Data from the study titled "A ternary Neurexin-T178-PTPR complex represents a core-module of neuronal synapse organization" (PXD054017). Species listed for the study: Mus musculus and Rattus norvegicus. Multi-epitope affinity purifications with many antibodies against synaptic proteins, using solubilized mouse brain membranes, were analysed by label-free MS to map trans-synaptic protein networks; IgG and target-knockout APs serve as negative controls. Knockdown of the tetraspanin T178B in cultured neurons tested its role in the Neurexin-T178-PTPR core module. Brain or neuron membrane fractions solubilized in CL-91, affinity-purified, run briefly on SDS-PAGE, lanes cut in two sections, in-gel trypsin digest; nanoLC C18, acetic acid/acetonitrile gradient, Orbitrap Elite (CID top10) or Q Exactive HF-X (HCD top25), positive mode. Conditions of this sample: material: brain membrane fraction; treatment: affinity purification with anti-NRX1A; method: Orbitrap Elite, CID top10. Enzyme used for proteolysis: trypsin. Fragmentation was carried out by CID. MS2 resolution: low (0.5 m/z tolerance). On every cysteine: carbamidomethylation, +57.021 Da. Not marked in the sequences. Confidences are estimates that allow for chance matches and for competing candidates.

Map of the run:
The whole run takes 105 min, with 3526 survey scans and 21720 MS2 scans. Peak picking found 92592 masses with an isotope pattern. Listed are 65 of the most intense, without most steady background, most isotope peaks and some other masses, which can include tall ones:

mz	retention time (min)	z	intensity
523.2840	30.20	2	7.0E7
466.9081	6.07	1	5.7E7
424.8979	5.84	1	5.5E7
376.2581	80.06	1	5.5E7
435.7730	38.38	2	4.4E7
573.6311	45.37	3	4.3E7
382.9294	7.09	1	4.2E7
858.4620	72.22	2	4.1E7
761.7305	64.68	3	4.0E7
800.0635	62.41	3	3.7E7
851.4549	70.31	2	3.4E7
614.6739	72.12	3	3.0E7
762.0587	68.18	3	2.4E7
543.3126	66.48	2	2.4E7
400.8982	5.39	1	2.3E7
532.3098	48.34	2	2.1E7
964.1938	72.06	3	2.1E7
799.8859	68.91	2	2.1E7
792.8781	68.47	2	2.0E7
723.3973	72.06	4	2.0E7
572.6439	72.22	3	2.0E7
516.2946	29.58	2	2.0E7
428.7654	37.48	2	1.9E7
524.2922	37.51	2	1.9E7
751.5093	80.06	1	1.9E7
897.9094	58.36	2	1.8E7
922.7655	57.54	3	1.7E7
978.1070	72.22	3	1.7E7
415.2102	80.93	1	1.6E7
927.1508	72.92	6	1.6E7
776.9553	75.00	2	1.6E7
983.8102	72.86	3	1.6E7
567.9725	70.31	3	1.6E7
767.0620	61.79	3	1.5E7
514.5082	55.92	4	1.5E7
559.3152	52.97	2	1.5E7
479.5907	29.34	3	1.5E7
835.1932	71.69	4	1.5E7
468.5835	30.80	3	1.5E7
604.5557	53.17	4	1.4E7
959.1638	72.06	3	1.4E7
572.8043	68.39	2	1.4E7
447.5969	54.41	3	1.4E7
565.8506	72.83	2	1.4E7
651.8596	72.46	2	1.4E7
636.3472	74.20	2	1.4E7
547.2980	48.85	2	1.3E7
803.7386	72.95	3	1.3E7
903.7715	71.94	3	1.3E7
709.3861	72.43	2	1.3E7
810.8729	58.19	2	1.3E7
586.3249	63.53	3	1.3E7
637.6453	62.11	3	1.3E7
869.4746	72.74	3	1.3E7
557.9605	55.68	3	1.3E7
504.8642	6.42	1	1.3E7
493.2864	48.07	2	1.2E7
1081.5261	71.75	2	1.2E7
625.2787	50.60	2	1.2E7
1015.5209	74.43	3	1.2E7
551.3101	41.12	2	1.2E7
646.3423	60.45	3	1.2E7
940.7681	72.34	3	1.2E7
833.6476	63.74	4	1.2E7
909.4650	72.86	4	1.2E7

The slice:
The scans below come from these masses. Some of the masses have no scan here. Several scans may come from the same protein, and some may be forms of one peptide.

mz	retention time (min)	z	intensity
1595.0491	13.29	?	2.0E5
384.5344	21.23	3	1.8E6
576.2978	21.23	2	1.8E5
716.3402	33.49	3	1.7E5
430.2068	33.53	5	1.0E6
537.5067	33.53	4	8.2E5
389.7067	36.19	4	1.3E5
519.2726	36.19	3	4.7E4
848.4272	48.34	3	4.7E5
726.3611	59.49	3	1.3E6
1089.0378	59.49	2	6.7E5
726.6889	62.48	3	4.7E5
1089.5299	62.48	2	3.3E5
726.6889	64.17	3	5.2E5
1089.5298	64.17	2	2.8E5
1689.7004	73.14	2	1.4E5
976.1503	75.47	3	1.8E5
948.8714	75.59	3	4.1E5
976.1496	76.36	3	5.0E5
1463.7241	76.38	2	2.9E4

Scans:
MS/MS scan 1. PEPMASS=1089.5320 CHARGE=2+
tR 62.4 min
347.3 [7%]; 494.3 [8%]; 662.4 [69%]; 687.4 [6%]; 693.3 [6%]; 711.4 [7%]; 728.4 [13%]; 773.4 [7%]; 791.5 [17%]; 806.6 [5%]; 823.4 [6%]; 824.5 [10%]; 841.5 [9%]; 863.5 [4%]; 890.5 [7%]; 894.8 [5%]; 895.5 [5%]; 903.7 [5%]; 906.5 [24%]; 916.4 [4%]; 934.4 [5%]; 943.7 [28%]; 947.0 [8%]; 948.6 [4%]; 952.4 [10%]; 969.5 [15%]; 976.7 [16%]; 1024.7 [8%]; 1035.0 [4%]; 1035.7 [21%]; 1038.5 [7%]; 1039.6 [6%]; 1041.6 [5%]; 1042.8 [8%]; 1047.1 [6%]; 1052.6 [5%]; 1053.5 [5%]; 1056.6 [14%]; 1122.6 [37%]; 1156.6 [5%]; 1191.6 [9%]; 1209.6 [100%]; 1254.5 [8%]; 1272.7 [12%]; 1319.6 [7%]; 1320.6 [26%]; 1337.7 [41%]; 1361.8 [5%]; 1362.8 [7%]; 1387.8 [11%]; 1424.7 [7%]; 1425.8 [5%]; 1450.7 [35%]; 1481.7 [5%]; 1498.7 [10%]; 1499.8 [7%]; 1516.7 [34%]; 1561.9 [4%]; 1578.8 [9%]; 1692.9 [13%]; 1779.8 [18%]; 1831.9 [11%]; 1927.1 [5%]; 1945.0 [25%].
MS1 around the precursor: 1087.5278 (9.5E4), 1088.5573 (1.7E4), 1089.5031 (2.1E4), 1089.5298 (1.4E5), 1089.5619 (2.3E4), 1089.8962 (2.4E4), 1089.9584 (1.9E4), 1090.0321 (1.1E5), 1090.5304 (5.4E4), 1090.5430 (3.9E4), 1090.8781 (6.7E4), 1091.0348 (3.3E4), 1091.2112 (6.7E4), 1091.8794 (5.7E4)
Candidates, best first:
- N(deam)GLLSNQLQSSEDEPAFISK [probable, 95%]
From: A-type voltage-gated potassium channel KCND2 (Kcnd2, Q9Z0V2)
Peak identities:
347.3 [7%] = y3; 494.3 [8%] = y4; 662.4 [69%] = y6; 687.4 [6%] = ?; 693.3 [6%] = ?; 711.4 [7%] = b7-NH3; 728.4 [13%] = b7; 773.4 [7%] = y7-H2O; 791.5 [17%] = y7; 806.6 [5%] = ?; 823.4 [6%] = b8-H2O; 824.5 [10%] = b8-NH3; 841.5 [9%] = b8; 863.5 [4%] = ?; 890.5 [7%] = y16++; 894.8 [5%] = ?; 895.5 [5%] = ?; 903.7 [5%] = ?; 906.5 [24%] = y8; 916.4 [4%] = ?; 934.4 [5%] = ?; 943.7 [28%] = ?; 947.0 [8%] = y17++; 948.6 [4%] = ?; 952.4 [10%] = b9-NH3; 969.5 [15%] = b9; 976.7 [16%] = ?; 1024.7 [8%] = ?; 1035.0 [4%] = ?; 1035.7 [21%] = y9; 1038.5 [7%] = b10-H2O; 1039.6 [6%] = ?; 1041.6 [5%] = ?; 1042.8 [8%] = ?; 1047.1 [6%] = ?; 1052.6 [5%] = ?; 1053.5 [5%] = ?; 1056.6 [14%] = b10; 1122.6 [37%] = y10; 1156.6 [5%] = ?; 1191.6 [9%] = y11-H2O; 1209.6 [100%] = y11; 1254.5 [8%] = b12-H2O; 1272.7 [12%] = b12; 1319.6 [7%] = y12-H2O; 1320.6 [26%] = y12-NH3; 1337.7 [41%] = y12; 1361.8 [5%] = ?; 1362.8 [7%] = ?; 1387.8 [11%] = b13; 1424.7 [7%] = ?; 1425.8 [5%] = ?; 1450.7 [35%] = y13; 1481.7 [5%] = ?; 1498.7 [10%] = b14-H2O; 1499.8 [7%] = ?; 1516.7 [34%] = b14; 1561.9 [4%] = y14-NH3; 1578.8 [9%] = y14; 1692.9 [13%] = y15; 1779.8 [18%] = y16; 1831.9 [11%] = b17; 1927.1 [5%] = b18-H2O; 1945.0 [25%] = b18.

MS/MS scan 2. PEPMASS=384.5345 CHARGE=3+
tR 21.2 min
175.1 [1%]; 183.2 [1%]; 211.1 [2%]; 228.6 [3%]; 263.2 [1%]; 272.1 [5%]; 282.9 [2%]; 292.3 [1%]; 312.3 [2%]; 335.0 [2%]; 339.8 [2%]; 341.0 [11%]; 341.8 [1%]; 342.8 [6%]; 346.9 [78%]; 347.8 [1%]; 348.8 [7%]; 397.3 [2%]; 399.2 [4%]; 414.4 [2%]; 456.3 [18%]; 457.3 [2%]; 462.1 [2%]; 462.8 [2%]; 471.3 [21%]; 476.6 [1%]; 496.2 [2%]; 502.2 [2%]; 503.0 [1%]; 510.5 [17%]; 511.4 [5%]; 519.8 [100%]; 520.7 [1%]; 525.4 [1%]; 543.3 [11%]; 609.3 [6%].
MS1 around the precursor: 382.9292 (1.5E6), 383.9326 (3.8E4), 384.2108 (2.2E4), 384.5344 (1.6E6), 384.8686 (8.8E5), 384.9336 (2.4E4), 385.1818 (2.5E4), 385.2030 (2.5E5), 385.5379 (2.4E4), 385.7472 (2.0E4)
Candidates, best first:
- IPNANVSGSHR [confident, 99%]
From: A-type voltage-gated potassium channel KCND2 (Kcnd2, Q9Z0V2)
Peak identities:
175.1 [1%] = ?; 183.2 [1%] = ?; 211.1 [2%] = ?; 228.6 [3%] = y4++; 263.2 [1%] = ?; 272.1 [5%] = y5++; 282.9 [2%] = ?; 292.3 [1%] = ?; 312.3 [2%] = y2; 335.0 [2%] = ?; 339.8 [2%] = b7-H2O++; 341.0 [11%] = y10-H2O+++; 341.8 [1%] = ?; 342.8 [6%] = ?; 346.9 [78%] = y10+++; 347.8 [1%] = ?; 348.8 [7%] = b7++; 397.3 [2%] = ?; 399.2 [4%] = y3; 414.4 [2%] = y8++; 456.3 [18%] = y4; 457.3 [2%] = y4 13C; 462.1 [2%] = ?; 462.8 [2%] = ?; 471.3 [21%] = y9++; 476.6 [1%] = ?; 496.2 [2%] = ?; 502.2 [2%] = ?; 503.0 [1%] = ?; 510.5 [17%] = ?; 511.4 [5%] = ?; 519.8 [100%] = y10++; 520.7 [1%] = ?; 525.4 [1%] = ?; 543.3 [11%] = y5; 609.3 [6%] = b6.

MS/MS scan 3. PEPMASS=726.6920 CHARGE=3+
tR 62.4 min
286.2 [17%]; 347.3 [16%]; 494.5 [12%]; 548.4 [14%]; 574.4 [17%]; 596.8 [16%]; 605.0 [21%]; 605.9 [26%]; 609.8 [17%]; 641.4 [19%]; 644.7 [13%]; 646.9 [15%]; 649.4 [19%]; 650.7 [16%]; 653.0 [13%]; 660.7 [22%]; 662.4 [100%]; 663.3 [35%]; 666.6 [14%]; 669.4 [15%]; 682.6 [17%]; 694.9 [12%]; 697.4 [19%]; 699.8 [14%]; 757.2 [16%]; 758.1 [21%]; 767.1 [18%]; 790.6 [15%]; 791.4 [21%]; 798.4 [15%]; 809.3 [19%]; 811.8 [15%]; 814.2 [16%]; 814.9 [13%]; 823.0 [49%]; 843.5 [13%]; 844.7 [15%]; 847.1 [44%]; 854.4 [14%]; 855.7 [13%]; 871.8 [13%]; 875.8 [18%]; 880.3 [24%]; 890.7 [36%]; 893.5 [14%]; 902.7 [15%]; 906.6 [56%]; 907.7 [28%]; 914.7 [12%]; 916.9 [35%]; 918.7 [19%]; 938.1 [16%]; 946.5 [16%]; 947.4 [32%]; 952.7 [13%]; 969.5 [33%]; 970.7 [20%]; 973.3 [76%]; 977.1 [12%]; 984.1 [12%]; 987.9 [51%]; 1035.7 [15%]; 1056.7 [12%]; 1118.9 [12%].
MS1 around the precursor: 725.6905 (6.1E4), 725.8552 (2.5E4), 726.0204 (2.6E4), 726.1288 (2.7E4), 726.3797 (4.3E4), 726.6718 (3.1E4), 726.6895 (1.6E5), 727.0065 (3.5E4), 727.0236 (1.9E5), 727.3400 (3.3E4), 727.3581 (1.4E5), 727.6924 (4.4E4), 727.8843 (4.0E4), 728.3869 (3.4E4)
Same neutral mass as scan 1, at another charge and at about the same time. Recurring here: that scan's b9, y3, y6, y7, y8, y16++ and y17++.
Candidates, best first:
- N(deam)GLLSNQLQSSEDEPAFISK [likely, 70%]
- NGLLSN(deam)QLQSSEDEPAFISK [unlikely, 15%]
- NGLLSNQ(deam)LQSSEDEPAFISK [unlikely, 10%]
- NGLLSNQLQ(deam)SSEDEPAFISK [unlikely, 5%]
From: A-type voltage-gated potassium channel KCND2 (Kcnd2, Q9Z0V2)
Peak identities (top candidate):
286.2 [17%] = b3; 347.3 [16%] = y3; 494.5 [12%] = ?; 548.4 [14%] = ?; 574.4 [17%] = ?; 596.8 [16%] = ?; 605.0 [21%] = ?; 605.9 [26%] = ?; 609.8 [17%] = ?; 641.4 [19%] = ?; 644.7 [13%] = ?; 646.9 [15%] = ?; 649.4 [19%] = ?; 650.7 [16%] = ?; 653.0 [13%] = ?; 660.7 [22%] = ?; 662.4 [100%] = y6; 663.3 [35%] = y6 13C; 666.6 [14%] = ?; 669.4 [15%] = y12++; 682.6 [17%] = ?; 694.9 [12%] = ?; 697.4 [19%] = ?; 699.8 [14%] = ?; 757.2 [16%] = ?; 758.1 [21%] = ?; 767.1 [18%] = ?; 790.6 [15%] = ?; 791.4 [21%] = y7; 798.4 [15%] = ?; 809.3 [19%] = ?; 811.8 [15%] = ?; 814.2 [16%] = ?; 814.9 [13%] = ?; 823.0 [49%] = ?; 843.5 [13%] = ?; 844.7 [15%] = ?; 847.1 [44%] = y15++; 854.4 [14%] = ?; 855.7 [13%] = ?; 871.8 [13%] = ?; 875.8 [18%] = ?; 880.3 [24%] = ?; 890.7 [36%] = y16++; 893.5 [14%] = ?; 902.7 [15%] = ?; 906.6 [56%] = y8; 907.7 [28%] = y8 13C; 914.7 [12%] = ?; 916.9 [35%] = b17++; 918.7 [19%] = ?; 938.1 [16%] = ?; 946.5 [16%] = ?; 947.4 [32%] = y17++; 952.7 [13%] = ?; 969.5 [33%] = b9; 970.7 [20%] = ?; 973.3 [76%] = b18++; 977.1 [12%] = ?; 984.1 [12%] = ?; 987.9 [51%] = ?; 1035.7 [15%] = ?; 1056.7 [12%] = ?; 1118.9 [12%] = ?.

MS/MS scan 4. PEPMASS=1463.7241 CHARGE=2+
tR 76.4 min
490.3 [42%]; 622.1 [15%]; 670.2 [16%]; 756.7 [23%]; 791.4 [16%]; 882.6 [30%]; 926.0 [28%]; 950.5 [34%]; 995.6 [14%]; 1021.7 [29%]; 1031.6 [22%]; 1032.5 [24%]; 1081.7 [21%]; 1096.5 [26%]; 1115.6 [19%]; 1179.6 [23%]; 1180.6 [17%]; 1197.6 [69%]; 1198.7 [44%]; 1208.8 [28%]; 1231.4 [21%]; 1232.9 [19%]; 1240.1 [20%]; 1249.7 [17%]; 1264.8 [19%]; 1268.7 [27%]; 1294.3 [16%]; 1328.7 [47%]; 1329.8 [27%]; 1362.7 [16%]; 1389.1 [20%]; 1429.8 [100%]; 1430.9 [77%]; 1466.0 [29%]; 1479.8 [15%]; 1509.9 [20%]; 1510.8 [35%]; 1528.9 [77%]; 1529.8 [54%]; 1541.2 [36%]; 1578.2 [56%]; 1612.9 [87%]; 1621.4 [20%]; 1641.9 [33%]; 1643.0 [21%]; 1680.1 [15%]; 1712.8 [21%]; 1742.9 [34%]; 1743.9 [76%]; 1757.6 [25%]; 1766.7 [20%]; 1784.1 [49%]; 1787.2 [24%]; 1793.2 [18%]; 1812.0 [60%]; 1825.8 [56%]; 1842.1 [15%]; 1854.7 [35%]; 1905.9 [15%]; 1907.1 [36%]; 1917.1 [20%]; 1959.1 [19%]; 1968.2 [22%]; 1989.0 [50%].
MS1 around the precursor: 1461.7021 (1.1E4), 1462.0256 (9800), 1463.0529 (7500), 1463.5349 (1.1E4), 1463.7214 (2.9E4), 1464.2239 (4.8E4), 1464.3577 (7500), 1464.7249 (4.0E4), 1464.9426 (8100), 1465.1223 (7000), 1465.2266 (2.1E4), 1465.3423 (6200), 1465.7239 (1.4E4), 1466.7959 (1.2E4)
Candidates, best first:
- FTSIPAAFWYTIVTMTTLGYGDM(ox)VPK [probable, 90%]
From: A-type voltage-gated potassium channel KCND2 (Kcnd2, Q9Z0V2)
Peak identities:
490.3 [42%] = y4; 622.1 [15%] = ?; 670.2 [16%] = ?; 756.7 [23%] = ?; 791.4 [16%] = ?; 882.6 [30%] = y8; 926.0 [28%] = ?; 950.5 [34%] = ?; 995.6 [14%] = y9; 1021.7 [29%] = b9; 1031.6 [22%] = ?; 1032.5 [24%] = ?; 1081.7 [21%] = ?; 1096.5 [26%] = y10; 1115.6 [19%] = ?; 1179.6 [23%] = y11-H2O; 1180.6 [17%] = y11-H2O 13C; 1197.6 [69%] = y11; 1198.7 [44%] = y11 13C; 1208.8 [28%] = ?; 1231.4 [21%] = ?; 1232.9 [19%] = ?; 1240.1 [20%] = y22++; 1249.7 [17%] = ?; 1264.8 [19%] = ?; 1268.7 [27%] = ?; 1294.3 [16%] = ?; 1328.7 [47%] = y12; 1329.8 [27%] = y12 13C; 1362.7 [16%] = ?; 1389.1 [20%] = ?; 1429.8 [100%] = y13; 1430.9 [77%] = y13 13C; 1466.0 [29%] = ?; 1479.8 [15%] = b13-H2O; 1509.9 [20%] = ?; 1510.8 [35%] = ?; 1528.9 [77%] = y14; 1529.8 [54%] = y14 13C; 1541.2 [36%] = ?; 1578.2 [56%] = ?; 1612.9 [87%] = ?; 1621.4 [20%] = ?; 1641.9 [33%] = y15; 1643.0 [21%] = y15 13C; 1680.1 [15%] = ?; 1712.8 [21%] = ?; 1742.9 [34%] = y16; 1743.9 [76%] = ?; 1757.6 [25%] = ?; 1766.7 [20%] = ?; 1784.1 [49%] = ?; 1787.2 [24%] = ?; 1793.2 [18%] = ?; 1812.0 [60%] = ?; 1825.8 [56%] = ?; 1842.1 [15%] = ?; 1854.7 [35%] = ?; 1905.9 [15%] = y17; 1907.1 [36%] = ?; 1917.1 [20%] = ?; 1959.1 [19%] = ?; 1968.2 [22%] = ?; 1989.0 [50%] = ?.

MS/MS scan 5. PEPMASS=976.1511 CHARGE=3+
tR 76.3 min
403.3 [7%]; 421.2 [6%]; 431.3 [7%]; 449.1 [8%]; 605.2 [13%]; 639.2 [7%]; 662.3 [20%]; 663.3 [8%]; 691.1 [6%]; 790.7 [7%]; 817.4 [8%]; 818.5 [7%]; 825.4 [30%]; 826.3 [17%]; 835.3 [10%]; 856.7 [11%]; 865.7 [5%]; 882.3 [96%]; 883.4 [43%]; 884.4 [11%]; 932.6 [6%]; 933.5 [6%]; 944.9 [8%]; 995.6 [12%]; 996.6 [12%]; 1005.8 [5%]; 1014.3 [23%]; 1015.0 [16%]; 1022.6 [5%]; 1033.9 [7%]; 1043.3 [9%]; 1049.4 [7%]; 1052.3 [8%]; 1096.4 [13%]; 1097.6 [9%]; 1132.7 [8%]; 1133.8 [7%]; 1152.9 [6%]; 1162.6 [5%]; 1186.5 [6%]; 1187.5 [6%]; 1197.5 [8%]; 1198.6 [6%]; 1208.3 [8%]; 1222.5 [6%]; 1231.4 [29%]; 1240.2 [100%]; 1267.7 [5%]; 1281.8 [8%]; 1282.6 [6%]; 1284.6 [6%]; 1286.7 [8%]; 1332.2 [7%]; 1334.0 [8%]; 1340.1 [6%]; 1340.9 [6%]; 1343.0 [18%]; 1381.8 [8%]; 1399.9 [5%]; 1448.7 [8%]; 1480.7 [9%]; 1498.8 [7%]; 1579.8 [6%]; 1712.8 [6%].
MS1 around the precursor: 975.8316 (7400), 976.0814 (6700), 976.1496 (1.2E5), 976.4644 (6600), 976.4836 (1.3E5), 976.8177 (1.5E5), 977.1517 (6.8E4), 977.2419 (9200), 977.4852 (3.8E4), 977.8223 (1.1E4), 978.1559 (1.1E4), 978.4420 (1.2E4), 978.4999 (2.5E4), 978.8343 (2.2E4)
Same neutral mass as scan 4, in a different charge state and at about the same time. Shared peaks include that scan's y8, y9, y10 and y11.
Candidates, best first:
- FTSIPAAFWYTIVTMTTLGYGDM(ox)VPK [probable, 90%]
From: A-type voltage-gated potassium channel KCND2 (Kcnd2, Q9Z0V2)
Peak identities:
403.3 [7%] = ?; 421.2 [6%] = a4; 431.3 [7%] = b4-H2O; 449.1 [8%] = b4; 605.2 [13%] = y5; 639.2 [7%] = ?; 662.3 [20%] = y6; 663.3 [8%] = y6 13C; 691.1 [6%] = ?; 790.7 [7%] = ?; 817.4 [8%] = b8-H2O; 818.5 [7%] = ?; 825.4 [30%] = y7; 826.3 [17%] = y7 13C; 835.3 [10%] = b8; 856.7 [11%] = ?; 865.7 [5%] = ?; 882.3 [96%] = y8; 883.4 [43%] = y8 13C; 884.4 [11%] = ?; 932.6 [6%] = ?; 933.5 [6%] = ?; 944.9 [8%] = y17-NH3++ or y17-H2O++; 995.6 [12%] = y9; 996.6 [12%] = ?; 1005.8 [5%] = ?; 1014.3 [23%] = ?; 1015.0 [16%] = ?; 1022.6 [5%] = ?; 1033.9 [7%] = ?; 1043.3 [9%] = ?; 1049.4 [7%] = ?; 1052.3 [8%] = ?; 1096.4 [13%] = y10; 1097.6 [9%] = ?; 1132.7 [8%] = ?; 1133.8 [7%] = ?; 1152.9 [6%] = ?; 1162.6 [5%] = ?; 1186.5 [6%] = ?; 1187.5 [6%] = ?; 1197.5 [8%] = y11; 1198.6 [6%] = y11 13C; 1208.3 [8%] = ?; 1222.5 [6%] = ?; 1231.4 [29%] = ?; 1240.2 [100%] = ?; 1267.7 [5%] = ?; 1281.8 [8%] = ?; 1282.6 [6%] = ?; 1284.6 [6%] = ?; 1286.7 [8%] = ?; 1332.2 [7%] = ?; 1334.0 [8%] = ?; 1340.1 [6%] = y24++; 1340.9 [6%] = ?; 1343.0 [18%] = ?; 1381.8 [8%] = b25-H2O++ or y25-NH3++; 1399.9 [5%] = ?; 1448.7 [8%] = ?; 1480.7 [9%] = ?; 1498.8 [7%] = ?; 1579.8 [6%] = ?; 1712.8 [6%] = ?.

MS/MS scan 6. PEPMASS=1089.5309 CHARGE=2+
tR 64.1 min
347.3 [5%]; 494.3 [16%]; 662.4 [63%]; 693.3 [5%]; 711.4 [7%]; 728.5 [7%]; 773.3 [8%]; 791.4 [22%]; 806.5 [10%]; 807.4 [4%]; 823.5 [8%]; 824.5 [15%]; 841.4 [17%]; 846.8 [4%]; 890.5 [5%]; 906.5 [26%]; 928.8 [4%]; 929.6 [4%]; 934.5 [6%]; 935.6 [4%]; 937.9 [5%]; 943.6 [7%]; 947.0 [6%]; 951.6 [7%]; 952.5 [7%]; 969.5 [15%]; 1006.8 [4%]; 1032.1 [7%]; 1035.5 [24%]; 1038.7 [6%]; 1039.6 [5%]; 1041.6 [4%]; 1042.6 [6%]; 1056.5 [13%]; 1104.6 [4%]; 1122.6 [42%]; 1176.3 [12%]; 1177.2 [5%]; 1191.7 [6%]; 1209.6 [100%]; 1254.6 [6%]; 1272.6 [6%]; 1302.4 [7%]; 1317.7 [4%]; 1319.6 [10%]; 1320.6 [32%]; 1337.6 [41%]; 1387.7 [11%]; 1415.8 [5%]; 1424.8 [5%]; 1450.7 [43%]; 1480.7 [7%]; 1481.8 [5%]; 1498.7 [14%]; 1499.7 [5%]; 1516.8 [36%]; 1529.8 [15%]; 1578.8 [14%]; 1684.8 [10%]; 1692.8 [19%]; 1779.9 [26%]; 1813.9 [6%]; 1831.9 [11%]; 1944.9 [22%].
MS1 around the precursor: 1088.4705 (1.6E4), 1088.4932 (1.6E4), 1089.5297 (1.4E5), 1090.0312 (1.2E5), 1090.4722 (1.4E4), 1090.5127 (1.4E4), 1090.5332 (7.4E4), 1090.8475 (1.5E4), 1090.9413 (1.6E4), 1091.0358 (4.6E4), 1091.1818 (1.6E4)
Same precursor as scan 1, but 2 min later. Shared peaks include scan 1's y11, y12, y13, y14, y15, y16, y16++ and y17++.
Candidates, best first:
- N(deam)GLLSNQLQSSEDEPAFISK [confident, 98%]
From: A-type voltage-gated potassium channel KCND2 (Kcnd2, Q9Z0V2)
Peak identities:
347.3 [5%] = y3; 494.3 [16%] = y4; 662.4 [63%] = y6; 693.3 [5%] = ?; 711.4 [7%] = b7-NH3; 728.5 [7%] = b7; 773.3 [8%] = ?; 791.4 [22%] = y7; 806.5 [10%] = ?; 807.4 [4%] = ?; 823.5 [8%] = b8-H2O; 824.5 [15%] = b8-NH3; 841.4 [17%] = b8; 846.8 [4%] = y15++; 890.5 [5%] = y16++; 906.5 [26%] = y8; 928.8 [4%] = ?; 929.6 [4%] = ?; 934.5 [6%] = ?; 935.6 [4%] = ?; 937.9 [5%] = ?; 943.6 [7%] = ?; 947.0 [6%] = y17++; 951.6 [7%] = b9-H2O; 952.5 [7%] = b9-NH3; 969.5 [15%] = b9; 1006.8 [4%] = ?; 1032.1 [7%] = y19++; 1035.5 [24%] = y9; 1038.7 [6%] = b10-H2O; 1039.6 [5%] = ?; 1041.6 [4%] = ?; 1042.6 [6%] = ?; 1056.5 [13%] = b10; 1104.6 [4%] = y10-H2O; 1122.6 [42%] = y10; 1176.3 [12%] = ?; 1177.2 [5%] = ?; 1191.7 [6%] = ?; 1209.6 [100%] = y11; 1254.6 [6%] = b12-H2O; 1272.6 [6%] = b12; 1302.4 [7%] = ?; 1317.7 [4%] = ?; 1319.6 [10%] = y12-H2O; 1320.6 [32%] = y12-NH3; 1337.6 [41%] = y12; 1387.7 [11%] = b13; 1415.8 [5%] = ?; 1424.8 [5%] = ?; 1450.7 [43%] = y13; 1480.7 [7%] = ?; 1481.8 [5%] = ?; 1498.7 [14%] = b14-H2O; 1499.7 [5%] = ?; 1516.8 [36%] = b14; 1529.8 [15%] = ?; 1578.8 [14%] = y14; 1684.8 [10%] = b16; 1692.8 [19%] = y15; 1779.9 [26%] = y16; 1813.9 [6%] = b17-H2O; 1831.9 [11%] = b17; 1944.9 [22%] = b18.

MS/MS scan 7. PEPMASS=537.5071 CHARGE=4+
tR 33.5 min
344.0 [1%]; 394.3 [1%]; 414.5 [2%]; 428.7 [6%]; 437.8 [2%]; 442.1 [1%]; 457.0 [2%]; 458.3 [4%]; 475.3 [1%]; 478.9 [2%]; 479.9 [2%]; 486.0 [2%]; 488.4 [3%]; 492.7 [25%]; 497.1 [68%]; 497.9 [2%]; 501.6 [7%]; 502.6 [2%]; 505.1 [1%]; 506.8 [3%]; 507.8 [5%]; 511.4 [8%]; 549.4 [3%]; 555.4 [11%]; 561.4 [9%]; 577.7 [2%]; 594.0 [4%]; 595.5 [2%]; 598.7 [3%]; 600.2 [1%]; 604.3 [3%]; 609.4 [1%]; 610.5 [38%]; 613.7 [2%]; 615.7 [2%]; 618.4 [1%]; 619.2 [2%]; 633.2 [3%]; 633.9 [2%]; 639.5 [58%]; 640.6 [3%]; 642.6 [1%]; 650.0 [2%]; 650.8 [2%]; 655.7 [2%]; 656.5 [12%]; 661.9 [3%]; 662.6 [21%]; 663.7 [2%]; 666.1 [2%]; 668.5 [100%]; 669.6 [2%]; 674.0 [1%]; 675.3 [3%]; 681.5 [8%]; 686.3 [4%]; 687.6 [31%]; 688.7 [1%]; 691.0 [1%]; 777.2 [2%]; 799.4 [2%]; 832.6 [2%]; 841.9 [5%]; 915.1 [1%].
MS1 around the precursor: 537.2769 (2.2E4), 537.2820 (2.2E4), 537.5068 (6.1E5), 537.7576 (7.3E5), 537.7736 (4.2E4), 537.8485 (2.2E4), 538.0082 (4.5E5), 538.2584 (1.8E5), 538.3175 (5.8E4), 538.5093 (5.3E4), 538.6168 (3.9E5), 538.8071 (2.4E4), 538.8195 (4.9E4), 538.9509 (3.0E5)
Candidates, best first:
- SGSSFETQHHHLLHCLEK [confident, 99%]
From: A-type voltage-gated potassium channel KCND2 (Kcnd2, Q9Z0V2)
Peak identities:
344.0 [1%] = ?; 394.3 [1%] = ?; 414.5 [2%] = ?; 428.7 [6%] = ?; 437.8 [2%] = ?; 442.1 [1%] = ?; 457.0 [2%] = ?; 458.3 [4%] = ?; 475.3 [1%] = ?; 478.9 [2%] = ?; 479.9 [2%] = ?; 486.0 [2%] = ?; 488.4 [3%] = ?; 492.7 [25%] = ?; 497.1 [68%] = ?; 497.9 [2%] = ?; 501.6 [7%] = ?; 502.6 [2%] = ?; 505.1 [1%] = ?; 506.8 [3%] = ?; 507.8 [5%] = ?; 511.4 [8%] = ?; 549.4 [3%] = y4; 555.4 [11%] = y13-H2O+++; 561.4 [9%] = y13+++; 577.7 [2%] = ?; 594.0 [4%] = y9++; 595.5 [2%] = ?; 598.7 [3%] = ?; 600.2 [1%] = ?; 604.3 [3%] = ?; 609.4 [1%] = ?; 610.5 [38%] = y14+++; 613.7 [2%] = ?; 615.7 [2%] = ?; 618.4 [1%] = ?; 619.2 [2%] = ?; 633.2 [3%] = ?; 633.9 [2%] = ?; 639.5 [58%] = y15+++; 640.6 [3%] = ?; 642.6 [1%] = ?; 650.0 [2%] = ?; 650.8 [2%] = ?; 655.7 [2%] = ?; 656.5 [12%] = ?; 661.9 [3%] = ?; 662.6 [21%] = y10++; 663.7 [2%] = ?; 666.1 [2%] = ?; 668.5 [100%] = y16+++; 669.6 [2%] = ?; 674.0 [1%] = ?; 675.3 [3%] = ?; 681.5 [8%] = ?; 686.3 [4%] = y5; 687.6 [31%] = y17+++; 688.7 [1%] = ?; 691.0 [1%] = ?; 777.2 [2%] = ?; 799.4 [2%] = y6; 832.6 [2%] = ?; 841.9 [5%] = ?; 915.1 [1%] = ?.

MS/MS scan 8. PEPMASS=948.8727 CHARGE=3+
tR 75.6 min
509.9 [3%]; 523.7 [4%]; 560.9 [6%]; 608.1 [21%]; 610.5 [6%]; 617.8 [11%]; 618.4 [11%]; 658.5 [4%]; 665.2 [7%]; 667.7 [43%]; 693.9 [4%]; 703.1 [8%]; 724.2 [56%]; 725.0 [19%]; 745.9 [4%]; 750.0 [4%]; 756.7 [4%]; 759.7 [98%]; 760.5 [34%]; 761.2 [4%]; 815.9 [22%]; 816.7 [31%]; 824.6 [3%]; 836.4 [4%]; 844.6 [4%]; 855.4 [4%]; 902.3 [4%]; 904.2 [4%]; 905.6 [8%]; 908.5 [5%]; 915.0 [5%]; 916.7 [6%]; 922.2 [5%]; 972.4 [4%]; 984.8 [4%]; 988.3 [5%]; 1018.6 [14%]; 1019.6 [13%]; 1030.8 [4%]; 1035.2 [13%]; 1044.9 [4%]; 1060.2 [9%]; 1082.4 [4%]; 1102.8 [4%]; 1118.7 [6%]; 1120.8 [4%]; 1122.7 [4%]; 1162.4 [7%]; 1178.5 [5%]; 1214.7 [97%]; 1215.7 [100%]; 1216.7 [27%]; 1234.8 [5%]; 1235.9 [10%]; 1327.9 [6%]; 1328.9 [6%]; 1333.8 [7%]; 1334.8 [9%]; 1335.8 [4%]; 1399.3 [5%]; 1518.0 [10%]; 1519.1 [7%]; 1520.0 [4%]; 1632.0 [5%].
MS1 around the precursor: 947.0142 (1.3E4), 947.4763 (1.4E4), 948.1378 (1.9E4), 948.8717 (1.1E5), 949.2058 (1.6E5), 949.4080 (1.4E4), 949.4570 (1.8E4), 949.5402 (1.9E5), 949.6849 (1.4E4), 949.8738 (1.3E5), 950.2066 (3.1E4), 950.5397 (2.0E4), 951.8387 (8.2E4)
Candidates, best first:
- IFGSICSLSGVLVIALPVPVIVSNFSR [probable, 90%]
From: A-type voltage-gated potassium channel KCND2 (Kcnd2, Q9Z0V2) (or a close relative)
Peak identities:
509.9 [3%] = y9++; 523.7 [4%] = ?; 560.9 [6%] = ?; 608.1 [21%] = y11++; 610.5 [6%] = y5; 617.8 [11%] = b12++; 618.4 [11%] = ?; 658.5 [4%] = b13-H2O++; 665.2 [7%] = ?; 667.7 [43%] = b13++; 693.9 [4%] = ?; 703.1 [8%] = ?; 724.2 [56%] = b14++; 725.0 [19%] = ?; 745.9 [4%] = ?; 750.0 [4%] = ?; 756.7 [4%] = y14++; 759.7 [98%] = b15++; 760.5 [34%] = ?; 761.2 [4%] = ?; 815.9 [22%] = b16++; 816.7 [31%] = ?; 824.6 [3%] = ?; 836.4 [4%] = ?; 844.6 [4%] = ?; 855.4 [4%] = ?; 902.3 [4%] = ?; 904.2 [4%] = ?; 905.6 [8%] = ?; 908.5 [5%] = ?; 915.0 [5%] = ?; 916.7 [6%] = ?; 922.2 [5%] = ?; 972.4 [4%] = ?; 984.8 [4%] = ?; 988.3 [5%] = ?; 1018.6 [14%] = y9; 1019.6 [13%] = ?; 1030.8 [4%] = ?; 1035.2 [13%] = ?; 1044.9 [4%] = ?; 1060.2 [9%] = ?; 1082.4 [4%] = ?; 1102.8 [4%] = ?; 1118.7 [6%] = ?; 1120.8 [4%] = ?; 1122.7 [4%] = ?; 1162.4 [7%] = ?; 1178.5 [5%] = ?; 1214.7 [97%] = y11; 1215.7 [100%] = ?; 1216.7 [27%] = ?; 1234.8 [5%] = b12; 1235.9 [10%] = ?; 1327.9 [6%] = y12; 1328.9 [6%] = y12 13C; 1333.8 [7%] = b13; 1334.8 [9%] = ?; 1335.8 [4%] = ?; 1399.3 [5%] = ?; 1518.0 [10%] = b15; 1519.1 [7%] = b15 13C; 1520.0 [4%] = ?; 1632.0 [5%] = ?.

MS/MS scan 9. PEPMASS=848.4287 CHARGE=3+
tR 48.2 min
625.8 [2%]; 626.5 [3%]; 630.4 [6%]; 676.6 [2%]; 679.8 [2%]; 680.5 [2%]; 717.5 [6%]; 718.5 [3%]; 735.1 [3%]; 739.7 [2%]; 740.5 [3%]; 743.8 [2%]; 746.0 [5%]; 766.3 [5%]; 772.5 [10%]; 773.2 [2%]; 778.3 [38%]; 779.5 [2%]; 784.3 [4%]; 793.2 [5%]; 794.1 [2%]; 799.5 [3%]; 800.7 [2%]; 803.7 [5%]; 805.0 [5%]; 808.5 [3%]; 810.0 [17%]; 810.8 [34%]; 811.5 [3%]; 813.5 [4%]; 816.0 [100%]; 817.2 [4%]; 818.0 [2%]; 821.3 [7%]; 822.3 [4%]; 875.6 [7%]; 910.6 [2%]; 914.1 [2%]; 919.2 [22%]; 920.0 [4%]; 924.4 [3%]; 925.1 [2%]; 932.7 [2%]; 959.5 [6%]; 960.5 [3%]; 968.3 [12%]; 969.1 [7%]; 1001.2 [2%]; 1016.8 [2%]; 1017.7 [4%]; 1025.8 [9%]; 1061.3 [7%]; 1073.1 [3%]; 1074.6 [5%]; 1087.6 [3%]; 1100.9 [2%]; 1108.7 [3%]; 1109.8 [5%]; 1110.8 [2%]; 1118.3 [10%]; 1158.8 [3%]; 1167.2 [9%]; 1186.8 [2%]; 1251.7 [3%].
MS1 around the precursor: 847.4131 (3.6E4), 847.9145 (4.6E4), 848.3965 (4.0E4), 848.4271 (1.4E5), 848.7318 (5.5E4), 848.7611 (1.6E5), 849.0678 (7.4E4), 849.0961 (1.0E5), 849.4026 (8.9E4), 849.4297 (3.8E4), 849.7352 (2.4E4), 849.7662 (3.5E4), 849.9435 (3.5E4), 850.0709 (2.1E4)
Relative to scan 2, the neutral mass is about 1391.68 Da heavier. Moved by the same mass, divided by the ion's charge: scan 2's y5++ to 968.3 (y17++ here), y9++ to 1167.2 (y21++ here), y10+++ to 810.8 (y22+++ here).
Candidates, best first:
- IPNANVSGSHRGS(ph)VQELSTIQIR [likely, 80%]
- IPNANVSGS(ph)HRGSVQELSTIQIR [unlikely, 15%]
From: A-type voltage-gated potassium channel KCND2 (Kcnd2, Q9Z0V2)
Peak identities (top candidate):
625.8 [2%] = ?; 626.5 [3%] = ?; 630.4 [6%] = ?; 676.6 [2%] = ?; 679.8 [2%] = ?; 680.5 [2%] = ?; 717.5 [6%] = y6; 718.5 [3%] = y6 13C; 735.1 [3%] = ?; 739.7 [2%] = ?; 740.5 [3%] = ?; 743.8 [2%] = b15-H3PO4++; 746.0 [5%] = ?; 766.3 [5%] = ?; 772.5 [10%] = y21-H2O+++; 773.2 [2%] = ?; 778.3 [38%] = y21+++ or y22-H3PO4+++; 779.5 [2%] = ?; 784.3 [4%] = ?; 793.2 [5%] = ?; 794.1 [2%] = ?; 799.5 [3%] = ?; 800.7 [2%] = ?; 803.7 [5%] = ?; 805.0 [5%] = ?; 808.5 [3%] = b16-H3PO4++; 810.0 [17%] = ?; 810.8 [34%] = y22+++; 811.5 [3%] = ?; 813.5 [4%] = ?; 816.0 [100%] = precursor-H3PO4+++; 817.2 [4%] = ?; 818.0 [2%] = ?; 821.3 [7%] = ?; 822.3 [4%] = ?; 875.6 [7%] = ?; 910.6 [2%] = ?; 914.1 [2%] = ?; 919.2 [22%] = y17-H3PO4++; 920.0 [4%] = ?; 924.4 [3%] = ?; 925.1 [2%] = ?; 932.7 [2%] = ?; 959.5 [6%] = ?; 960.5 [3%] = ?; 968.3 [12%] = y17++; 969.1 [7%] = ?; 1001.2 [2%] = ?; 1016.8 [2%] = ?; 1017.7 [4%] = y18++; 1025.8 [9%] = y19-H3PO4++; 1061.3 [7%] = ?; 1073.1 [3%] = ?; 1074.6 [5%] = y19++; 1087.6 [3%] = y9; 1100.9 [2%] = ?; 1108.7 [3%] = ?; 1109.8 [5%] = ?; 1110.8 [2%] = ?; 1118.3 [10%] = y21-H3PO4++; 1158.8 [3%] = ?; 1167.2 [9%] = y21++; 1186.8 [2%] = ?; 1251.7 [3%] = ?.

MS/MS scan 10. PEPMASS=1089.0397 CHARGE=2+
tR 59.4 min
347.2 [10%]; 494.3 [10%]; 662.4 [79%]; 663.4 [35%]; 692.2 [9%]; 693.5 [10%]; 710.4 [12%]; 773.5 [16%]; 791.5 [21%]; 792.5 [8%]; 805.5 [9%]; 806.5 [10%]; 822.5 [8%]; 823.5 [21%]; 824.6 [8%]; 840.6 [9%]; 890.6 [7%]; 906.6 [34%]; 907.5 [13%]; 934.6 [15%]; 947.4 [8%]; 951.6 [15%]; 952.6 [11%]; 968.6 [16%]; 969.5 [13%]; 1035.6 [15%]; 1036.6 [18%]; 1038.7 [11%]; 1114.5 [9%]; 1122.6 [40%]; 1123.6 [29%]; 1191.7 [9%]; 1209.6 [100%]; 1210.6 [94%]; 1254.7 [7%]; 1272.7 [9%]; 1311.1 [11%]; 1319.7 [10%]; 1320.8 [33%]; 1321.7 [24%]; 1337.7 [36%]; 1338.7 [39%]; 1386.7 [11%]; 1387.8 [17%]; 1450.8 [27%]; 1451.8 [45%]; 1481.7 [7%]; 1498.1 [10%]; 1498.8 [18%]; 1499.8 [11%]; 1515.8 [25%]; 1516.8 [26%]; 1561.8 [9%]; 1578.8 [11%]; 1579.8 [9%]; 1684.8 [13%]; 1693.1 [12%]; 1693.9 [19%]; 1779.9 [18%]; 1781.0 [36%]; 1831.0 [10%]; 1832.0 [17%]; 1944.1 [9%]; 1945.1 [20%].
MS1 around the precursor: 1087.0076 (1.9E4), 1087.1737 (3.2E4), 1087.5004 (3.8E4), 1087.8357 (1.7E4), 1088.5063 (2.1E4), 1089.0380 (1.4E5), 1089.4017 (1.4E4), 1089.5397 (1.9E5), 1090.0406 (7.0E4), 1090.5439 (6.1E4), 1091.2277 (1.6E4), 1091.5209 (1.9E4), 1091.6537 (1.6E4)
Relative to scan 6, the neutral mass is about 0.98 Da lighter. The peaks in common include that scan's y10, y11, y12, y13, y14, y16, y16++ and y17++.
Candidates, best first:
- NGLLSNQLQSSEDEPAFISK [confident, 99%]
From: A-type voltage-gated potassium channel KCND2 (Kcnd2, Q9Z0V2)
Peak identities:
347.2 [10%] = y3; 494.3 [10%] = y4; 662.4 [79%] = y6; 663.4 [35%] = y6 13C; 692.2 [9%] = ?; 693.5 [10%] = ?; 710.4 [12%] = b7-NH3; 773.5 [16%] = y7-H2O; 791.5 [21%] = y7; 792.5 [8%] = y7 13C; 805.5 [9%] = ?; 806.5 [10%] = ?; 822.5 [8%] = b8-H2O; 823.5 [21%] = b8-NH3; 824.6 [8%] = b8-NH3 13C; 840.6 [9%] = b8; 890.6 [7%] = y16++; 906.6 [34%] = y8; 907.5 [13%] = y8 13C; 934.6 [15%] = ?; 947.4 [8%] = y17++; 951.6 [15%] = b9-NH3; 952.6 [11%] = b9-NH3 13C; 968.6 [16%] = b9; 969.5 [13%] = ?; 1035.6 [15%] = y9; 1036.6 [18%] = ?; 1038.7 [11%] = b10-NH3; 1114.5 [9%] = ?; 1122.6 [40%] = y10; 1123.6 [29%] = y10 13C; 1191.7 [9%] = y11-H2O; 1209.6 [100%] = y11; 1210.6 [94%] = y11 13C; 1254.7 [7%] = b12-NH3; 1272.7 [9%] = ?; 1311.1 [11%] = ?; 1319.7 [10%] = y12-H2O; 1320.8 [33%] = ?; 1321.7 [24%] = ?; 1337.7 [36%] = y12; 1338.7 [39%] = ?; 1386.7 [11%] = b13; 1387.8 [17%] = ?; 1450.8 [27%] = y13; 1451.8 [45%] = ?; 1481.7 [7%] = ?; 1498.1 [10%] = ?; 1498.8 [18%] = b14-NH3; 1499.8 [11%] = b14-NH3 13C; 1515.8 [25%] = b14; 1516.8 [26%] = b14 13C; 1561.8 [9%] = y14-NH3; 1578.8 [11%] = y14; 1579.8 [9%] = y14 13C; 1684.8 [13%] = ?; 1693.1 [12%] = ?; 1693.9 [19%] = ?; 1779.9 [18%] = y16; 1781.0 [36%] = ?; 1831.0 [10%] = b17; 1832.0 [17%] = ?; 1944.1 [9%] = b18; 1945.1 [20%] = ?.

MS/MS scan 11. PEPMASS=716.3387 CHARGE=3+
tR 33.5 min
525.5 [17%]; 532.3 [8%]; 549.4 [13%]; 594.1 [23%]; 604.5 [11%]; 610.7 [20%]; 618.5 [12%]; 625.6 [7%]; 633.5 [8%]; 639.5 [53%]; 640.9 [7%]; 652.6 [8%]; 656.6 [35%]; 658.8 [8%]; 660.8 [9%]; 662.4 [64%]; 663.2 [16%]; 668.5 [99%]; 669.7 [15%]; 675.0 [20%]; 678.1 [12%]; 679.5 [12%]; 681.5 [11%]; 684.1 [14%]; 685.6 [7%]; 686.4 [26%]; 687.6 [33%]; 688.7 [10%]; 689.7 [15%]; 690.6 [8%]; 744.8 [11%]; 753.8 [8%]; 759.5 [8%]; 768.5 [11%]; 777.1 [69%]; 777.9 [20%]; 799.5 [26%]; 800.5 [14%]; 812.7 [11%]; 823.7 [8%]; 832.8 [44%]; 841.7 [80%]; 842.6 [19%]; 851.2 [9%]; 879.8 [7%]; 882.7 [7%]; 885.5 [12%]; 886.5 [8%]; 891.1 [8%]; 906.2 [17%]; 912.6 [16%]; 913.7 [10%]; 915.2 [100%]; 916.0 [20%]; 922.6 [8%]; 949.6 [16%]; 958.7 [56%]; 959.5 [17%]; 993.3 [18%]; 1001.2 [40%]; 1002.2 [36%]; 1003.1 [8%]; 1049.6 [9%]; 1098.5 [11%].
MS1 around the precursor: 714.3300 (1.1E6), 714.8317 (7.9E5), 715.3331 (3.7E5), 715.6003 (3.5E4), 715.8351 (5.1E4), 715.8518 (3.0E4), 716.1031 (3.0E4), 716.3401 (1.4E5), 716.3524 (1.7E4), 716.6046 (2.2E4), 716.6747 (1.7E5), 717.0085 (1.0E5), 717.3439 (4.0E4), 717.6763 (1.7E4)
The same neutral mass as scan 7, in a different charge state and at about the same time. Shared peaks include that scan's y4, y5, y6, y9++, y10++, y15+++, y16+++ and y17+++.
Candidates, best first:
- SGSSFETQHHHLLHCLEK [confident, 99%]
From: A-type voltage-gated potassium channel KCND2 (Kcnd2, Q9Z0V2)
Peak identities:
525.5 [17%] = ?; 532.3 [8%] = y4-NH3; 549.4 [13%] = y4; 594.1 [23%] = y9++; 604.5 [11%] = ?; 610.7 [20%] = ?; 618.5 [12%] = b11++; 625.6 [7%] = ?; 633.5 [8%] = ?; 639.5 [53%] = y15+++; 640.9 [7%] = ?; 652.6 [8%] = ?; 656.6 [35%] = ?; 658.8 [8%] = ?; 660.8 [9%] = ?; 662.4 [64%] = y10++; 663.2 [16%] = ?; 668.5 [99%] = y16+++; 669.7 [15%] = ?; 675.0 [20%] = b12++; 678.1 [12%] = ?; 679.5 [12%] = ?; 681.5 [11%] = ?; 684.1 [14%] = ?; 685.6 [7%] = ?; 686.4 [26%] = y5; 687.6 [33%] = y17+++; 688.7 [10%] = ?; 689.7 [15%] = ?; 690.6 [8%] = ?; 744.8 [11%] = ?; 753.8 [8%] = ?; 759.5 [8%] = ?; 768.5 [11%] = ?; 777.1 [69%] = y12++; 777.9 [20%] = ?; 799.5 [26%] = y6; 800.5 [14%] = y6 13C; 812.7 [11%] = ?; 823.7 [8%] = ?; 832.8 [44%] = ?; 841.7 [80%] = y13++; 842.6 [19%] = ?; 851.2 [9%] = ?; 879.8 [7%] = b15++; 882.7 [7%] = ?; 885.5 [12%] = ?; 886.5 [8%] = ?; 891.1 [8%] = ?; 906.2 [17%] = ?; 912.6 [16%] = y7; 913.7 [10%] = y7 13C; 915.2 [100%] = y14++; 916.0 [20%] = ?; 922.6 [8%] = ?; 949.6 [16%] = ?; 958.7 [56%] = y15++; 959.5 [17%] = ?; 993.3 [18%] = ?; 1001.2 [40%] = b17++; 1002.2 [36%] = ?; 1003.1 [8%] = ?; 1049.6 [9%] = y8; 1098.5 [11%] = b10.

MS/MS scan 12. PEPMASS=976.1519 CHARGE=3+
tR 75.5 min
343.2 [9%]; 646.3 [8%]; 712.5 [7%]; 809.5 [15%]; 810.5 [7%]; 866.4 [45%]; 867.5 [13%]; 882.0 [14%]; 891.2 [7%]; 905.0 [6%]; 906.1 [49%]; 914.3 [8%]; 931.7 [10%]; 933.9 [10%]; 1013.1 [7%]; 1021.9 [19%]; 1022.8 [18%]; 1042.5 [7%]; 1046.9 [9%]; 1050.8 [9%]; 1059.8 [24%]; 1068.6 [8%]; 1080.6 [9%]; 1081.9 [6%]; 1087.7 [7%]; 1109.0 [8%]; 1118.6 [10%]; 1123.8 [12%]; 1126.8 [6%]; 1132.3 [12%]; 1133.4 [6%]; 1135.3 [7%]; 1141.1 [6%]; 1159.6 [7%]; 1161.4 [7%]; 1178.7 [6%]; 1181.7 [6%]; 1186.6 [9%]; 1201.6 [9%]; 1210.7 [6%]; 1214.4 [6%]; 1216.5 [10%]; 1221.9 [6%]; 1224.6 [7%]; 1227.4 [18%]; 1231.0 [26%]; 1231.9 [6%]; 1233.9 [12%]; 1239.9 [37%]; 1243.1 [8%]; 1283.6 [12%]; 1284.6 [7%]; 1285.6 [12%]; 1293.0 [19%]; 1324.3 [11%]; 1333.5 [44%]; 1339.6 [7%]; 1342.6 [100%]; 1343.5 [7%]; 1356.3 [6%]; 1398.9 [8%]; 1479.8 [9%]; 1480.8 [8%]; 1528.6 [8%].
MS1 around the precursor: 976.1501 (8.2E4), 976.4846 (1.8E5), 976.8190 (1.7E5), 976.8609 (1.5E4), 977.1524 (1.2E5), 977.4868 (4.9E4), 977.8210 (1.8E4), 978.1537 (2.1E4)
Candidates, best first:
- FTSIPAAFWYTIVTM(ox)TTLGYGDMVPK [probable, 90%]
From: A-type voltage-gated potassium channel KCND2 (Kcnd2, Q9Z0V2)
Peak identities:
343.2 [9%] = y3; 646.3 [8%] = y6; 712.5 [7%] = ?; 809.5 [15%] = y7; 810.5 [7%] = y7 13C; 866.4 [45%] = y8; 867.5 [13%] = y8 13C; 882.0 [14%] = ?; 891.2 [7%] = ?; 905.0 [6%] = ?; 906.1 [49%] = ?; 914.3 [8%] = ?; 931.7 [10%] = ?; 933.9 [10%] = ?; 1013.1 [7%] = ?; 1021.9 [19%] = ?; 1022.8 [18%] = ?; 1042.5 [7%] = ?; 1046.9 [9%] = y18++; 1050.8 [9%] = b19-H2O++; 1059.8 [24%] = b19++; 1068.6 [8%] = ?; 1080.6 [9%] = y10; 1081.9 [6%] = ?; 1087.7 [7%] = ?; 1109.0 [8%] = ?; 1118.6 [10%] = ?; 1123.8 [12%] = ?; 1126.8 [6%] = ?; 1132.3 [12%] = b20-H2O++; 1133.4 [6%] = ?; 1135.3 [7%] = ?; 1141.1 [6%] = b20++; 1159.6 [7%] = ?; 1161.4 [7%] = ?; 1178.7 [6%] = ?; 1181.7 [6%] = y11; 1186.6 [9%] = ?; 1201.6 [9%] = ?; 1210.7 [6%] = ?; 1214.4 [6%] = ?; 1216.5 [10%] = ?; 1221.9 [6%] = ?; 1224.6 [7%] = ?; 1227.4 [18%] = b22++; 1231.0 [26%] = ?; 1231.9 [6%] = ?; 1233.9 [12%] = ?; 1239.9 [37%] = y22++; 1243.1 [8%] = ?; 1283.6 [12%] = b23-H2O++; 1284.6 [7%] = ?; 1285.6 [12%] = b11; 1293.0 [19%] = b23++; 1324.3 [11%] = ?; 1333.5 [44%] = b24-H2O++; 1339.6 [7%] = y24++; 1342.6 [100%] = b24++; 1343.5 [7%] = ?; 1356.3 [6%] = ?; 1398.9 [8%] = b12; 1479.8 [9%] = b13-H2O; 1480.8 [8%] = b13-H2O 13C; 1528.6 [8%] = y14.

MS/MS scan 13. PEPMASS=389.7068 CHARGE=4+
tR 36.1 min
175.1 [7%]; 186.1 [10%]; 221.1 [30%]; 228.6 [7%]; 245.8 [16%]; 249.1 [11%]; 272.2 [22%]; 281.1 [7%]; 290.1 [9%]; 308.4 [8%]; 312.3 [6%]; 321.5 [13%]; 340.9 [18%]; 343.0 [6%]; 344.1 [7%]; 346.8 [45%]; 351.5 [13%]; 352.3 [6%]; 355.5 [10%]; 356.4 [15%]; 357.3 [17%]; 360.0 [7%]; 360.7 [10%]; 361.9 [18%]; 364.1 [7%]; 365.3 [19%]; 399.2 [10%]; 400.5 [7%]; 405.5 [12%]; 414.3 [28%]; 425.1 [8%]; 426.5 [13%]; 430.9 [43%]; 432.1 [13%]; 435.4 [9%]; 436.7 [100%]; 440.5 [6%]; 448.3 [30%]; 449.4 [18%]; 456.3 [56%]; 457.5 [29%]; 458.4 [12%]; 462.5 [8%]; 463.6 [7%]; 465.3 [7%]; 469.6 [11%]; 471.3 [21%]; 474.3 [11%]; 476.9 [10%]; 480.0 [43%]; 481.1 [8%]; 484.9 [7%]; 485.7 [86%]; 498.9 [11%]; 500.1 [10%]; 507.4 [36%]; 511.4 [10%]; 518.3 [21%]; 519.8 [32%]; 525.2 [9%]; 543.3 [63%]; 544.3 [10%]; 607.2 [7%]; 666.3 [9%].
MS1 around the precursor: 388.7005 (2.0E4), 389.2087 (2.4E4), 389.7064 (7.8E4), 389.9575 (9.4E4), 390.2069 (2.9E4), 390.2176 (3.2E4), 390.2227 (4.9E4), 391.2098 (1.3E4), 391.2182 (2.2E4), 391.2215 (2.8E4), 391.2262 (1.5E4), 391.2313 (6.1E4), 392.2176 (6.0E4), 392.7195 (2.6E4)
Against scan 2, this peptide measures about 404.22 Da heavier. The peaks in common include that scan's y3, y4, y4++, y5, y8++, y9++, y10++ and y10+++.
Candidates, best first:
- TFRIPNANVSGSHR [confident, 99%]
From: A-type voltage-gated potassium channel KCND2 (Kcnd2, Q9Z0V2)
Peak identities:
175.1 [7%] = y1; 186.1 [10%] = ?; 221.1 [30%] = a2; 228.6 [7%] = y4++; 245.8 [16%] = ?; 249.1 [11%] = b2; 272.2 [22%] = ?; 281.1 [7%] = ?; 290.1 [9%] = ?; 308.4 [8%] = b5++; 312.3 [6%] = y2; 321.5 [13%] = ?; 340.9 [18%] = ?; 343.0 [6%] = ?; 344.1 [7%] = ?; 346.8 [45%] = y10+++; 351.5 [13%] = ?; 352.3 [6%] = ?; 355.5 [10%] = ?; 356.4 [15%] = ?; 357.3 [17%] = ?; 360.0 [7%] = ?; 360.7 [10%] = ?; 361.9 [18%] = ?; 364.1 [7%] = ?; 365.3 [19%] = b6++; 399.2 [10%] = y3; 400.5 [7%] = ?; 405.5 [12%] = ?; 414.3 [28%] = y8++; 425.1 [8%] = ?; 426.5 [13%] = ?; 430.9 [43%] = ?; 432.1 [13%] = ?; 435.4 [9%] = ?; 436.7 [100%] = y12+++; 440.5 [6%] = ?; 448.3 [30%] = ?; 449.4 [18%] = ?; 456.3 [56%] = y4; 457.5 [29%] = ?; 458.4 [12%] = ?; 462.5 [8%] = ?; 463.6 [7%] = ?; 465.3 [7%] = ?; 469.6 [11%] = ?; 471.3 [21%] = y9++; 474.3 [11%] = ?; 476.9 [10%] = ?; 480.0 [43%] = ?; 481.1 [8%] = ?; 484.9 [7%] = ?; 485.7 [86%] = y13+++; 498.9 [11%] = ?; 500.1 [10%] = ?; 507.4 [36%] = b9++; 511.4 [10%] = ?; 518.3 [21%] = b4; 519.8 [32%] = y10++; 525.2 [9%] = y5-H2O; 543.3 [63%] = y5; 544.3 [10%] = y5 13C; 607.2 [7%] = ?; 666.3 [9%] = ?.

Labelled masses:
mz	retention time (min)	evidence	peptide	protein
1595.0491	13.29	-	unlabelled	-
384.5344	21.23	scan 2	IPNANVSGSHR	Kcnd2
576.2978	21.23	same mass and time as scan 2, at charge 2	IPNANVSGSHR	Kcnd2
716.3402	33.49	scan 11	SGSSFETQHHHLLHCLEK	Kcnd2
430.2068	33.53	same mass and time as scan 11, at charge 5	SGSSFETQHHHLLHCLEK	Kcnd2
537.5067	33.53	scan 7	SGSSFETQHHHLLHCLEK	Kcnd2
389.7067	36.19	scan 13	TFRIPNANVSGSHR	Kcnd2
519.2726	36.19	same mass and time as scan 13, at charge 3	TFRIPNANVSGSHR	Kcnd2
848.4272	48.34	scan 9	IPNANVSGSHRGS(ph)VQELSTIQIR (site uncertain)	Kcnd2
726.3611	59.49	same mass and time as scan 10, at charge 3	NGLLSNQLQSSEDEPAFISK	Kcnd2
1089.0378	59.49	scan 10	NGLLSNQLQSSEDEPAFISK	Kcnd2
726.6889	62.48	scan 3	N(deam)GLLSNQLQSSEDEPAFISK (site uncertain)	Kcnd2
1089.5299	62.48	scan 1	N(deam)GLLSNQLQSSEDEPAFISK	Kcnd2
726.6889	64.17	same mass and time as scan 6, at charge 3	N(deam)GLLSNQLQSSEDEPAFISK	Kcnd2
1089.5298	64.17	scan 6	N(deam)GLLSNQLQSSEDEPAFISK	Kcnd2
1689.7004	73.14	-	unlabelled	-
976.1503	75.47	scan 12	FTSIPAAFWYTIVTM(ox)TTLGYGDMVPK	Kcnd2
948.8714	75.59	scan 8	IFGSICSLSGVLVIALPVPVIVSNFSR	Kcnd2 (or a close relative)
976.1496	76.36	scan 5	FTSIPAAFWYTIVTMTTLGYGDM(ox)VPK	Kcnd2
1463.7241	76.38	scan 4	FTSIPAAFWYTIVTMTTLGYGDM(ox)VPK	Kcnd2

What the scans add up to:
- Scans 1, 2, 3, 4, 5, 6, 7, 8, 9, 10, 11, 12 and 13: 7 peptides of A-type voltage-gated potassium channel KCND2 (Kcnd2, Q9Z0V2). These scans cover residues 354-379, 385-411, 450-487 and 537-562 of its 630 residues. 1 of the peptides could also come from a close relative.